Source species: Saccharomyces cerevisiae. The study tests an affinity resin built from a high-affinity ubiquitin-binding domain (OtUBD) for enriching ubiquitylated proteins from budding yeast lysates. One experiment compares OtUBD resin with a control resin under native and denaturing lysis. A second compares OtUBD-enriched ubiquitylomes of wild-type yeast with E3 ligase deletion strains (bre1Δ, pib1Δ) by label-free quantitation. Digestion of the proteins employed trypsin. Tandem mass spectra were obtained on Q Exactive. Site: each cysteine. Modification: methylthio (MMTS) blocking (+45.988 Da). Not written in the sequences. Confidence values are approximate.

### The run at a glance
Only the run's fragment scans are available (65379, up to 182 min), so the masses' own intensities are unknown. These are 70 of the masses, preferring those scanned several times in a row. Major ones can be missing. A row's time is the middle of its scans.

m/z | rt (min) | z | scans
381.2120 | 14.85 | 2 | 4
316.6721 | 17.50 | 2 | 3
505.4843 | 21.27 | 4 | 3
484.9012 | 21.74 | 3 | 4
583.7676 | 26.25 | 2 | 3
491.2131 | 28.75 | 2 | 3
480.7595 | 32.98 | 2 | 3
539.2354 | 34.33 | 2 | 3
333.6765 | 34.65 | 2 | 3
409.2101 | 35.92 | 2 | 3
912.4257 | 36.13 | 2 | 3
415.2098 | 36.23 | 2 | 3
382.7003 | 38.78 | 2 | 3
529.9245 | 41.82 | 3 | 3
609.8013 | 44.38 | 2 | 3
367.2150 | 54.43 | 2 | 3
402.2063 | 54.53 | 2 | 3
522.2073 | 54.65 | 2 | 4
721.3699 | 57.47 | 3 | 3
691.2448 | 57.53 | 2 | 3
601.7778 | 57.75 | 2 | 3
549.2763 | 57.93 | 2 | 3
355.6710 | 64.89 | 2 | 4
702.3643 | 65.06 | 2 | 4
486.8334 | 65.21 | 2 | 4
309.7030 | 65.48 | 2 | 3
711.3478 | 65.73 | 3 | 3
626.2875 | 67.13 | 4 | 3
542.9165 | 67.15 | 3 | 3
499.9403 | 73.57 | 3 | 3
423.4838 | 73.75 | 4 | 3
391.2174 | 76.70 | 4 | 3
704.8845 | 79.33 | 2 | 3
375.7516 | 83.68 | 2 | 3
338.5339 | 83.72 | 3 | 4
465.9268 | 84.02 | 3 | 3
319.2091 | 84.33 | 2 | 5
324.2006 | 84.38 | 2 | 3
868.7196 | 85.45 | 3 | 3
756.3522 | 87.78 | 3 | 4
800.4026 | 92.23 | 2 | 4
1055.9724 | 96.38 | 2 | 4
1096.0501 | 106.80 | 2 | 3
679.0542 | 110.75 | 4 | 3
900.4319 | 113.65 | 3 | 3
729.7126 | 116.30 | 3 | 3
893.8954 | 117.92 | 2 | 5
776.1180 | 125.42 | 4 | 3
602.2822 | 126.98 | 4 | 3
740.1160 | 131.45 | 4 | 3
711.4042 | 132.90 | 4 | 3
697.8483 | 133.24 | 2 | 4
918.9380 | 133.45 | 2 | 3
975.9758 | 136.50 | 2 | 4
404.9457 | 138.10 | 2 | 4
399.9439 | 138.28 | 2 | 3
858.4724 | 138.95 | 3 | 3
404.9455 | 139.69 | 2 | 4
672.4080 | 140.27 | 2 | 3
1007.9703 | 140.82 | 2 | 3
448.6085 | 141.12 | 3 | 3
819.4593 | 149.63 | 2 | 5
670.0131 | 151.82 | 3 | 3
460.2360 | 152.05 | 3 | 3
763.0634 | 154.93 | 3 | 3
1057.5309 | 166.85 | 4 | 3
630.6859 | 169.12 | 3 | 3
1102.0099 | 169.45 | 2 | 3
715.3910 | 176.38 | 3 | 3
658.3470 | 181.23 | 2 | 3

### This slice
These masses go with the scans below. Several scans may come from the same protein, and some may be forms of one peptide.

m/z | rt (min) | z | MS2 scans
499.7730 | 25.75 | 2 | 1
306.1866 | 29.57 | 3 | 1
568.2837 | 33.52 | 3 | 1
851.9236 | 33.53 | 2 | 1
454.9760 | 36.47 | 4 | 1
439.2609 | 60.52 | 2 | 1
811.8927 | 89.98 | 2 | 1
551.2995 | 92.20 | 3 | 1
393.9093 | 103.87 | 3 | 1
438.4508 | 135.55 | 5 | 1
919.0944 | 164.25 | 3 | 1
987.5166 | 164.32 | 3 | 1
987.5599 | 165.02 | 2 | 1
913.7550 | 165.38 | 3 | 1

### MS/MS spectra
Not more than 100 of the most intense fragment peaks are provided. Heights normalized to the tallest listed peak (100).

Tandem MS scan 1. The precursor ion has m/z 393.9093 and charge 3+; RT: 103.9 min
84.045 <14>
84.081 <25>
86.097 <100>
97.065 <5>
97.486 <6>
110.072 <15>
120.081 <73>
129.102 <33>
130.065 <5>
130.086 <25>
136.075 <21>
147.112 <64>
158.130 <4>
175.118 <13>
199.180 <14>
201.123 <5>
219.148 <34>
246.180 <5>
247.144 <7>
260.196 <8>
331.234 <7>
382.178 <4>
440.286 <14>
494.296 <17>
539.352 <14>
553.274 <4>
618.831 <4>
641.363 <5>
Proposed peptide: KPLTVFYAIK
Probability correct: 0.99
Other candidates: none found
Source protein: Meiotic mRNA stability protein kinase SSN3 (SSN3, P39073)
Peak annotations: 86.097 -> imm. L/I, 120.081 -> imm. F, 147.112 -> y1, 219.148 -> int VF-CO, 129.102 -> y1-H2O, 84.081 -> imm. K-NH3, 130.086 -> y1-NH3, 136.075 -> imm. Y, 494.296 -> y4, 539.352 -> b5, 440.286 -> b4, 260.196 -> y2, 247.144 -> int VF, 331.234 -> y3, 641.363 -> y5, 201.123 -> int TV, 382.178 -> int FYA

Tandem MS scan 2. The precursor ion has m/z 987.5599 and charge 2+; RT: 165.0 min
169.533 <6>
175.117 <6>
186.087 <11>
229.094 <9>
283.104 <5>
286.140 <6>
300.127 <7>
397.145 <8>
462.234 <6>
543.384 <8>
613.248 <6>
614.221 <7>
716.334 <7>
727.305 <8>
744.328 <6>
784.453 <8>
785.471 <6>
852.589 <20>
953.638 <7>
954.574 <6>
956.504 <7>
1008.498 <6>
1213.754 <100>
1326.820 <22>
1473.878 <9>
Proposed peptide: NANNSFLPYTPLVLVALK
Probability correct: 0.90
Other candidates: none found
Source protein: Protein PSP1 (PSP1, P50896)
Peak annotations: 1213.754 -> y11, 852.589 -> y8, 186.087 -> b2, 229.094 -> int NN, 397.145 -> b4-NH3, 543.384 -> y5, 300.127 -> b3, 953.638 -> y9, 462.234 -> int NSFL, 744.328 -> b7-NH3, 283.104 -> b3-NH3

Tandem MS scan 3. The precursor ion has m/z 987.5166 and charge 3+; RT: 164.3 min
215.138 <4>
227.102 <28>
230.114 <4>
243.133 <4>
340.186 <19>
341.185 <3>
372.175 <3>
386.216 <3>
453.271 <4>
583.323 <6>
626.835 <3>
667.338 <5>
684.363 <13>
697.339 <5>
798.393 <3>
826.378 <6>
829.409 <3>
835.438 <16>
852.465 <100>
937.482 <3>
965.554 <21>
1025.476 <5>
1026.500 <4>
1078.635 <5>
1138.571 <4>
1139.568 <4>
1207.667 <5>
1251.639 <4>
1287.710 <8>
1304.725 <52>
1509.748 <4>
Proposed peptide: LVQNQTPEDILEEFPEIIPLQQRPN
Probability correct: 0.99
Other candidates: none found
Source protein: Isopentenyl-diphosphate delta-isomerase (IDI1, P15496)
Peak annotations: 852.465 -> y7, 1304.725 -> y11, 227.102 -> int PE, 965.554 -> y8, 340.186 -> int PEI, 835.438 -> y7-NH3, 684.363 -> b6, 1287.710 -> y11-NH3, 583.323 -> b5, 1078.635 -> y9, 1207.667 -> y10, 697.339 -> int PEDILE, 667.338 -> b6-NH3, 1025.476 -> b9, 1139.568 -> b10 M+1, 453.271 -> int PEII, 243.133 -> int LE, 1138.571 -> b10, 230.114 -> y2, 1509.748 -> b13, 1251.639 -> b11, 215.138 -> int LE-CO, 386.216 -> y3, 372.175 -> int LEE

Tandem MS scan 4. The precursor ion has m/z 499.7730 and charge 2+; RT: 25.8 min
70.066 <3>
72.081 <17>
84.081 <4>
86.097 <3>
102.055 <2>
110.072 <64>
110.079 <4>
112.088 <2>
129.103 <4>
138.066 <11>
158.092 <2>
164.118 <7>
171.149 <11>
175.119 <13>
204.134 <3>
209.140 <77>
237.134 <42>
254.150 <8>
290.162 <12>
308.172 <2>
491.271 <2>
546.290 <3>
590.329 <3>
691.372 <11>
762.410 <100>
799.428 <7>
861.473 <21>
Proposed peptide: HVATASSVAR
Probability correct: 0.99
Other candidates: none found
Source protein: Rho-type GTPase-activating protein 1 (RGA1, P39083)
Peak annotations: 762.410 -> y8, 209.140 -> a2, 110.072 -> imm. H, 237.134 -> b2, 861.473 -> y9, 72.081 -> imm. V, 175.119 -> y1, 290.162 -> b3-H2O, 691.372 -> y7, 590.329 -> y6, 158.092 -> y1-NH3, 308.172 -> b3, 112.088 -> imm. R-NH3

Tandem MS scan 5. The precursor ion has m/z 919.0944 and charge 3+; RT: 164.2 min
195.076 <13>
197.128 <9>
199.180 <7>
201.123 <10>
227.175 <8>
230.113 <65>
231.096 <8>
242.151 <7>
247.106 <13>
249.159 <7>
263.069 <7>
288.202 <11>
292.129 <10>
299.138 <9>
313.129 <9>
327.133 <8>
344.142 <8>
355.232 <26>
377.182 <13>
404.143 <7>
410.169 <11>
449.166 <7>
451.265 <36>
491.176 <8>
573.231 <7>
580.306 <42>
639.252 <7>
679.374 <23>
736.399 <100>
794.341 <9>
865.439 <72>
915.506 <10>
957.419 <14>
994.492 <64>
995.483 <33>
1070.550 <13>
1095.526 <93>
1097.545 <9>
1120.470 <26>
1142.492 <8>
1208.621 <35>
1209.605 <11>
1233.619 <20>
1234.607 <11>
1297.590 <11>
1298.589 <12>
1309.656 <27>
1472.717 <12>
Proposed peptide: TQFSW(ox)QYYYYTLTEEGVEYLR
Probability correct: 0.70
Other candidates: none found
Source protein: Small ribosomal subunit protein eS10A (RPS10A, Q08745) (or a close relative), if the peptide is right
Peak annotations: 736.399 -> y6, 1095.526 -> y9, 865.439 -> y7, 230.113 -> b2, 994.492 -> y8, 580.306 -> y4, 451.265 -> y3, 1208.621 -> y10, 1309.656 -> y11, 1120.470 -> b8, 679.374 -> y5, 957.419 -> b7, 377.182 -> b3, 1472.717 -> y12, 288.202 -> y2, 292.129 -> int QY, 299.138 -> int YY-CO, 794.341 -> b6, 327.133 -> int YY, 231.096 -> int TE

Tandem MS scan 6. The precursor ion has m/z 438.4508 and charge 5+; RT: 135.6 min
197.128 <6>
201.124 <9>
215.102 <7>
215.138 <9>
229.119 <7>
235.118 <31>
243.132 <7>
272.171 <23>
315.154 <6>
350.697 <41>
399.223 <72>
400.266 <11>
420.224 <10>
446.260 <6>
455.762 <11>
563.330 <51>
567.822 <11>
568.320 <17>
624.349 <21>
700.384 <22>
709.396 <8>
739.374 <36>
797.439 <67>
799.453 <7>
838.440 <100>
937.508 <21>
Proposed peptide: VDGRLPAEVVELLPHYKPR
Probability correct: 0.99
Other candidates: none found
Source protein: Transcription elongation factor SPT4 (SPT4, P32914)
Peak annotations: 838.440 -> b8, 399.223 -> y6++, 797.439 -> y6, 563.330 -> y4, 350.697 -> y5++, 235.118 -> int PH, 272.171 -> y2, 700.384 -> y5, 937.508 -> b9, 568.320 -> y9-NH3++, 400.266 -> y3, 567.822 -> y9-H2O++, 455.762 -> y7++, 215.138 -> int EL-CO, 201.124 -> int EV-CO, 709.396 -> b7, 243.132 -> int EL, 229.119 -> int EV, 215.102 -> b2

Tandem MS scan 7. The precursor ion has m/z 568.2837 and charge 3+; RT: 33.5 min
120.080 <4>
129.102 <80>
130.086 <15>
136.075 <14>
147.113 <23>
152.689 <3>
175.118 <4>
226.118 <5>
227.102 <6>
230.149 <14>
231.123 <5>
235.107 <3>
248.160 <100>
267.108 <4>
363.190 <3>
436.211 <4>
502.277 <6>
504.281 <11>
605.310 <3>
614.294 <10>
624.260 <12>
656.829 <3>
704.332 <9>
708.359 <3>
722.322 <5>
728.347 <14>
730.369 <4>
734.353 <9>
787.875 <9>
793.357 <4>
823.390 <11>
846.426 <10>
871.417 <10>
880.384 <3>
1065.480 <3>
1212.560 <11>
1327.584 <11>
Proposed peptide: KDFNQAKHEEIDTK
Probability correct: 0.99
Other candidates: none found
Source protein: Small ribosomal subunit protein eS10A (RPS10A, Q08745) (or a close relative)
Peak annotations: 248.160 -> y2, 129.102 -> y1-H2O, 147.113 -> y1, 130.086 -> y1-NH3, 728.347 -> b12++, 230.149 -> y2-H2O, 871.417 -> y7, 614.294 -> b10++, 787.875 -> y13++, 704.332 -> b6, 734.353 -> y6, 227.102 -> b2-NH3, 226.118 -> b2-H2O, 120.080 -> imm. F, 267.108 -> int HE, 730.369 -> y12++, 436.211 -> y7++, 656.829 -> y11++, 605.310 -> y5, 363.190 -> y3

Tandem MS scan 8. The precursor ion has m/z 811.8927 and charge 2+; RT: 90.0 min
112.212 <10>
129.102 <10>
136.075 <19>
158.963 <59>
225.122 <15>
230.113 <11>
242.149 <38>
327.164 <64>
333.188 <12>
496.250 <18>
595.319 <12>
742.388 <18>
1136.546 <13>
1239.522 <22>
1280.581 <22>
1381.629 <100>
Proposed peptide: IQTGSSGSYFVYGTR
Probability correct: 0.99
Other candidates: none found
Source protein: Phosphatidylinositol 4-kinase LSB6 (LSB6, P42951)
Peak annotations: 1381.629 -> y13, 242.149 -> b2, 1280.581 -> y12, 136.075 -> imm. Y, 496.250 -> y4, 742.388 -> y6, 225.122 -> b2-NH3, 1136.546 -> y10, 333.188 -> y3, 595.319 -> y5, 230.113 -> int QT

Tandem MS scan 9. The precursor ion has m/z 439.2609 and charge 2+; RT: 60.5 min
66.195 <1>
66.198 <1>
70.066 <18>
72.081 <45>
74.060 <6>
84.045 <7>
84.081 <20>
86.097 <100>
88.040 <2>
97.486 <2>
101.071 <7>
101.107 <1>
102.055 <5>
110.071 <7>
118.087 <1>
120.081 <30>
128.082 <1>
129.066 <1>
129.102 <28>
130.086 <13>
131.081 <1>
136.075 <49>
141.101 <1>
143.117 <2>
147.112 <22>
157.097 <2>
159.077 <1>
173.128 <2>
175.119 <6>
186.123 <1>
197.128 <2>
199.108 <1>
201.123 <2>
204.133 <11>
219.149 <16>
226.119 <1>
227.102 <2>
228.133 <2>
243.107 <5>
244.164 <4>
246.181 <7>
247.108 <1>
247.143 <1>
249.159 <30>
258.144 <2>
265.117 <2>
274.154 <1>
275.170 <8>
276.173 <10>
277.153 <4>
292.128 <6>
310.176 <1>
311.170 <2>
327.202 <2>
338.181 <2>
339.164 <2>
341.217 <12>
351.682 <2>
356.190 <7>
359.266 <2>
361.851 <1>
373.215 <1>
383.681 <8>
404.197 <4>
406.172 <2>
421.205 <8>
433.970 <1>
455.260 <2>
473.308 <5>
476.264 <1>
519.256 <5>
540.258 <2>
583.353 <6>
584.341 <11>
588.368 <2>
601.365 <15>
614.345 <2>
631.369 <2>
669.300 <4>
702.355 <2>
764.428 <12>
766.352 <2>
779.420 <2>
Proposed peptide: LYQNIVK
Probability correct: 0.99
Other candidates: none found
Source protein: Protein PSP1 (PSP1, P50896)
Peak annotations: 86.097 -> imm. L/I, 136.075 -> imm. Y, 72.081 -> imm. V, 249.159 -> a2, 129.102 -> y1-H2O, 147.112 -> y1, 84.081 -> imm. K-NH3, 601.365 -> y5, 130.086 -> y1-NH3, 764.428 -> y6, 584.341 -> y5-NH3, 84.045 -> imm. Q-NH3, 101.071 -> imm. Q, 356.190 -> int QNI, 246.181 -> y2, 292.128 -> int YQ, 519.256 -> b4, 243.107 -> int QN, 473.308 -> y4, 277.153 -> b2, 406.172 -> int YQN, 228.133 -> int NI, 327.202 -> int NIV, 455.260 -> int QNIV, 359.266 -> y3, 101.107 -> imm. K

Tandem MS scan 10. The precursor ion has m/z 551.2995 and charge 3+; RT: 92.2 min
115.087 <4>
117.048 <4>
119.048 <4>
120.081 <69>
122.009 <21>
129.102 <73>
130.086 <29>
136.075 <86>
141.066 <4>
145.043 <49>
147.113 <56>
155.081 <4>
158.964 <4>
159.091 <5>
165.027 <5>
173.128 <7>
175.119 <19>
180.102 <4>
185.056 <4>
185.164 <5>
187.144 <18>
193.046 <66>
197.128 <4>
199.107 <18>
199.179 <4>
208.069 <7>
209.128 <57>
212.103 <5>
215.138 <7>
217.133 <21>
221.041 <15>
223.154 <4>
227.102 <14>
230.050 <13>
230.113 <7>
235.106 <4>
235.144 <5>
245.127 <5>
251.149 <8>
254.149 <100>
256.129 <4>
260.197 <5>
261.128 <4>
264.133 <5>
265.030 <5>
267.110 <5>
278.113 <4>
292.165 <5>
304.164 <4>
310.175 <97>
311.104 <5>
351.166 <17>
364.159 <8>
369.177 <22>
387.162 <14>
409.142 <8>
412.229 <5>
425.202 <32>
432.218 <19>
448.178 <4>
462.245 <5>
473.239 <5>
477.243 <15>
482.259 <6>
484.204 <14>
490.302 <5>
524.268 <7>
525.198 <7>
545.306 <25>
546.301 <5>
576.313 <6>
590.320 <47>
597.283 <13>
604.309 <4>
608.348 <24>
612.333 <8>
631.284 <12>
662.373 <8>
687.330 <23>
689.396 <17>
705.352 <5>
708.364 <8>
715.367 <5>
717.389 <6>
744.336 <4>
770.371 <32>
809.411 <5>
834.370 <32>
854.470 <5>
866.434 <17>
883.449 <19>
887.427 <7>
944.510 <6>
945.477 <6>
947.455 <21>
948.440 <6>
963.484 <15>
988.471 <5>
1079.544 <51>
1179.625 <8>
Proposed peptide: LPEHIVPGTYIQER
Probability correct: 0.99
Other candidates: none found
Source protein: Small ribosomal subunit protein eS10A (RPS10A, Q08745) (or a close relative)
Peak annotations: 254.149 -> int VPG, 136.075 -> imm. Y, 590.320 -> b5, 425.202 -> y7-NH3++, 545.306 -> y4, 175.119 -> y1, 432.218 -> y3, 866.434 -> y7, 689.396 -> b6, 963.484 -> y8, 477.243 -> b4, 708.364 -> y5, 364.159 -> int PEH, 945.477 -> y8-H2O, 576.313 -> int PEHIV, 944.510 -> b9, 809.411 -> y6, 473.239 -> y8-H2O++, 256.129 -> int PGT, 304.164 -> y2

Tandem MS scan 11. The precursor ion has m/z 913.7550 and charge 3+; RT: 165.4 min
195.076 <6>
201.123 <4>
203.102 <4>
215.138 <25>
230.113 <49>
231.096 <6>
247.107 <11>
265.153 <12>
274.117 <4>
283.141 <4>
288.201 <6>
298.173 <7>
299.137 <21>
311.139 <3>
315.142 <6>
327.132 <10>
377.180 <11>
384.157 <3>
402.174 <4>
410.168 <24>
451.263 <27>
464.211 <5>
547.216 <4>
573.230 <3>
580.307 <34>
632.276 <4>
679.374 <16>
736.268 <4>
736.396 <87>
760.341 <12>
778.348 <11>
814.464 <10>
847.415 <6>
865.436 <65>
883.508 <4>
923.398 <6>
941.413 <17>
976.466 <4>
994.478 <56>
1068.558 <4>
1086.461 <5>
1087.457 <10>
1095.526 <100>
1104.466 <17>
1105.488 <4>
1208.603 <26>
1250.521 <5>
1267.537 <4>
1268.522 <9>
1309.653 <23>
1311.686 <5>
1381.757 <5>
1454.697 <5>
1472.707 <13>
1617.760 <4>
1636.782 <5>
Proposed peptide: TQFSWQYYYYTLTEEGVEYLR
Probability correct: 0.99
Other candidates: none found
Source protein: Small ribosomal subunit protein eS10A (RPS10A, Q08745) (or a close relative)
Peak annotations: 1095.526 -> y9, 736.396 -> y6, 865.436 -> y7, 994.478 -> y8, 230.113 -> b2, 580.307 -> y4, 451.263 -> y3, 1208.603 -> y10, 215.138 -> int TL, 1309.653 -> y11, 299.137 -> int YY-CO, 941.413 -> b7, 1104.466 -> b8, 679.374 -> y5, 1472.707 -> y12, 760.341 -> b6-H2O, 778.348 -> b6, 377.180 -> b3, 327.132 -> int YY, 1087.457 -> b8-NH3, 231.096 -> int TE, 847.415 -> y7-H2O, 288.201 -> y2, 315.142 -> int WQ, 923.398 -> b7-H2O, 1086.461 -> b8-H2O, 1454.697 -> y12-H2O, 464.211 -> b4, 1250.521 -> b9-NH3, 632.276 -> b5-H2O, 976.466 -> y8-H2O, 1617.760 -> y13-H2O, 1267.537 -> b9, 274.117 -> int SW, 203.102 -> int TE-CO, 402.174 -> int SWQ

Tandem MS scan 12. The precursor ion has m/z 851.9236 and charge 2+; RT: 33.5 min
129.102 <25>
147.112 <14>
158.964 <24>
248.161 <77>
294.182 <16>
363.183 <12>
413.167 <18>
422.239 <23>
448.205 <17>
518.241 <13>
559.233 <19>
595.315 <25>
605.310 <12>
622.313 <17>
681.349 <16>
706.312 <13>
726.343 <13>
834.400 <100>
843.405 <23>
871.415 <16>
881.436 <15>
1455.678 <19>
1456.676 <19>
Same neutral mass as scan 7, at another charge and at about the same time. Shared peaks include that scan's y1, y2, y3, y5 and y7.
Proposed peptide: KDFNQAKHEEIDTK
Probability correct: 0.90
Other candidates: none found
Source protein: Small ribosomal subunit protein eS10A (RPS10A, Q08745) (or a close relative)
Peak annotations: 248.161 -> y2, 129.102 -> y1-H2O, 843.405 -> parent-NH3++, 1456.676 -> b12 M+1, 1455.678 -> b12, 871.415 -> y7, 147.112 -> y1, 363.183 -> y3, 605.310 -> y5

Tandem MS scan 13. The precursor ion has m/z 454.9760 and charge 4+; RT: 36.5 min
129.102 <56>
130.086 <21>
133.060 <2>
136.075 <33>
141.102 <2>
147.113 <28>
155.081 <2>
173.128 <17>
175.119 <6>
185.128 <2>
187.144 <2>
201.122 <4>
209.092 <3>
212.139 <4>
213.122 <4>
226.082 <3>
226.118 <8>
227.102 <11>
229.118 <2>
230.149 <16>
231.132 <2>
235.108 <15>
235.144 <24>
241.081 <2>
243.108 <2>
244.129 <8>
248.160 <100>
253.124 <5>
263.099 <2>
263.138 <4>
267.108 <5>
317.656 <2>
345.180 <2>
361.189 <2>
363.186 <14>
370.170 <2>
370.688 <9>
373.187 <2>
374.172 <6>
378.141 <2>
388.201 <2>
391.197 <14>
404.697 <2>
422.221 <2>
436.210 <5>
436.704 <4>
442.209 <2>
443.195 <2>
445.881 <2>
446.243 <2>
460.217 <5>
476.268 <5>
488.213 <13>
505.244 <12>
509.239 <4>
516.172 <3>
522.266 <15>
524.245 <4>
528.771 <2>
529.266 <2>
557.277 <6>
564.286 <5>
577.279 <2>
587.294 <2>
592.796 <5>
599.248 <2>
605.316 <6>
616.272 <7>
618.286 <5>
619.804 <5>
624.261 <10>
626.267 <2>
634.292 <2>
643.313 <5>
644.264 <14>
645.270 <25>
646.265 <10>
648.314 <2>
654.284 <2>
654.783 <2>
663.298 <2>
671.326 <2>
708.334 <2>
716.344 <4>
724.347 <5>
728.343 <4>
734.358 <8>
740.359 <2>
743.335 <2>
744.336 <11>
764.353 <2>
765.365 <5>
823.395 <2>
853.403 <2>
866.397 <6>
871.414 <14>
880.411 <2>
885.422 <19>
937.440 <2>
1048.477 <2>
Compared with scan 12, the neutral mass is about 114.04 Da heavier. Shared peaks include scan 12's y1, y2, y3, y5 and y7.
Proposed peptide: KDFNQAK(gg)HEEIDTK
Probability correct: 0.90
Other candidates: none found
Source protein: Small ribosomal subunit protein eS10A (RPS10A, Q08745) (or a close relative)
Peak annotations: 248.160 -> y2, 129.102 -> y1-H2O, 147.113 -> y1, 130.086 -> y1-NH3, 230.149 -> y2-H2O, 363.186 -> y3, 391.197 -> b3, 871.414 -> y7, 488.213 -> b4-NH3, 505.244 -> b4, 227.102 -> b2-NH3, 244.129 -> b2, 226.118 -> b2-H2O, 734.358 -> y6, 616.272 -> b5-NH3, 557.277 -> y8++, 605.316 -> y5, 374.172 -> b3-NH3, 592.796 -> y9++, 476.268 -> y4, 436.210 -> y7++, 253.124 -> b4++, 267.108 -> int HE, 201.122 -> int ID-CO, 716.344 -> y6-H2O, 373.187 -> b3-H2O, 229.118 -> int ID, 648.314 -> y10-NH3++, 243.108 -> int NQ, 231.132 -> y2-NH3, 345.180 -> y3-H2O, 853.403 -> y7-H2O

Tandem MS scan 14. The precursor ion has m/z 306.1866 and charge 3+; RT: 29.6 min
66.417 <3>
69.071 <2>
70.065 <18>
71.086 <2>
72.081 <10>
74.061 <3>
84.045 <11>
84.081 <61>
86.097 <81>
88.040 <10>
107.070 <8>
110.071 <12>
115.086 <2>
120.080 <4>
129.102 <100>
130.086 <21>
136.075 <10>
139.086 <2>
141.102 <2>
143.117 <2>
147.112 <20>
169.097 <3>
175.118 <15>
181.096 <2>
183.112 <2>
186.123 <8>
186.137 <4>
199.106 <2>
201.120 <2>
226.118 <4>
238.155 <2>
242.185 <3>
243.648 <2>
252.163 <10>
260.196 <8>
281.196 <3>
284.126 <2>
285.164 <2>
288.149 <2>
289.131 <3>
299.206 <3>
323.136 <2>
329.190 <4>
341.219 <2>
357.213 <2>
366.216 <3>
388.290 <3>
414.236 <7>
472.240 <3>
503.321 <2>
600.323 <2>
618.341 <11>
Proposed peptide: GKLDDKIK
Probability correct: 0.99
Other candidates: none found
Source protein: Isopentenyl-diphosphate delta-isomerase (IDI1, P15496)
Peak annotations: 129.102 -> y1-H2O, 86.097 -> imm. L/I, 84.081 -> imm. K-NH3, 130.086 -> y1-NH3, 147.112 -> y1, 618.341 -> y5, 88.040 -> imm. D, 252.163 -> y4++, 260.196 -> y2, 186.123 -> b2, 414.236 -> b4, 186.137 -> y3-NH3++, 242.185 -> y2-H2O, 388.290 -> y3, 74.061 -> y1++, 281.196 -> b3-H2O, 299.206 -> b3, 472.240 -> int KLDD, 169.097 -> b2-NH3, 366.216 -> y6++, 600.323 -> y5-H2O, 503.321 -> y4, 199.106 -> b4-NH3++, 243.648 -> y4-NH3++, 357.213 -> y6-H2O++, 141.102 -> b3-H2O++

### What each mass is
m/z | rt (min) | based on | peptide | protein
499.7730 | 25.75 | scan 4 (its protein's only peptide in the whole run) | HVATASSVAR | RGA1 (rests on one peptide)
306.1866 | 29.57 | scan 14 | GKLDDKIK | IDI1
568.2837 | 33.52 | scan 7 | KDFNQAKHEEIDTK | RPS10A (or a close relative)
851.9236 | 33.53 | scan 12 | KDFNQAKHEEIDTK | RPS10A (or a close relative)
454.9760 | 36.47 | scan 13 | KDFNQAK(gg)HEEIDTK | RPS10A (or a close relative)
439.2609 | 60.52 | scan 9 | LYQNIVK | PSP1
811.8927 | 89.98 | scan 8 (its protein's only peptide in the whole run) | IQTGSSGSYFVYGTR | LSB6 (rests on one peptide)
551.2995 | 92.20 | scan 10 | LPEHIVPGTYIQER | RPS10A (or a close relative)
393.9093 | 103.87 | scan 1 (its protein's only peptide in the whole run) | KPLTVFYAIK | SSN3 (rests on one peptide)
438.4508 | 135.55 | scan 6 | VDGRLPAEVVELLPHYKPR | SPT4
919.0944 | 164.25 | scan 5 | TQFSW(ox)QYYYYTLTEEGVEYLR (uncertain) | RPS10A (or a close relative), if the peptide is right
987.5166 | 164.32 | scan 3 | LVQNQTPEDILEEFPEIIPLQQRPN | IDI1
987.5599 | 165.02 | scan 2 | NANNSFLPYTPLVLVALK | PSP1
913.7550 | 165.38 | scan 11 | TQFSWQYYYYTLTEEGVEYLR | RPS10A (or a close relative)

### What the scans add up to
- Scans 2 and 9: 2 peptides of Protein PSP1 (PSP1, P50896). These scans cover residues 529-546 and 785-791 of its 841 residues.
- Scans 3 and 14: 2 peptides of Isopentenyl-diphosphate delta-isomerase (IDI1, P15496). These scans cover residues 19-43 and 153-160 of its 288 residues.
- Scans 7, 10, 11, 12 and 13: 3 peptides of Small ribosomal subunit protein eS10A (RPS10A, Q08745). These scans cover residues 25-38, 57-77 and 82-95 of its 105 residues. Each could also come from a close relative. Scan 5 may belong here too.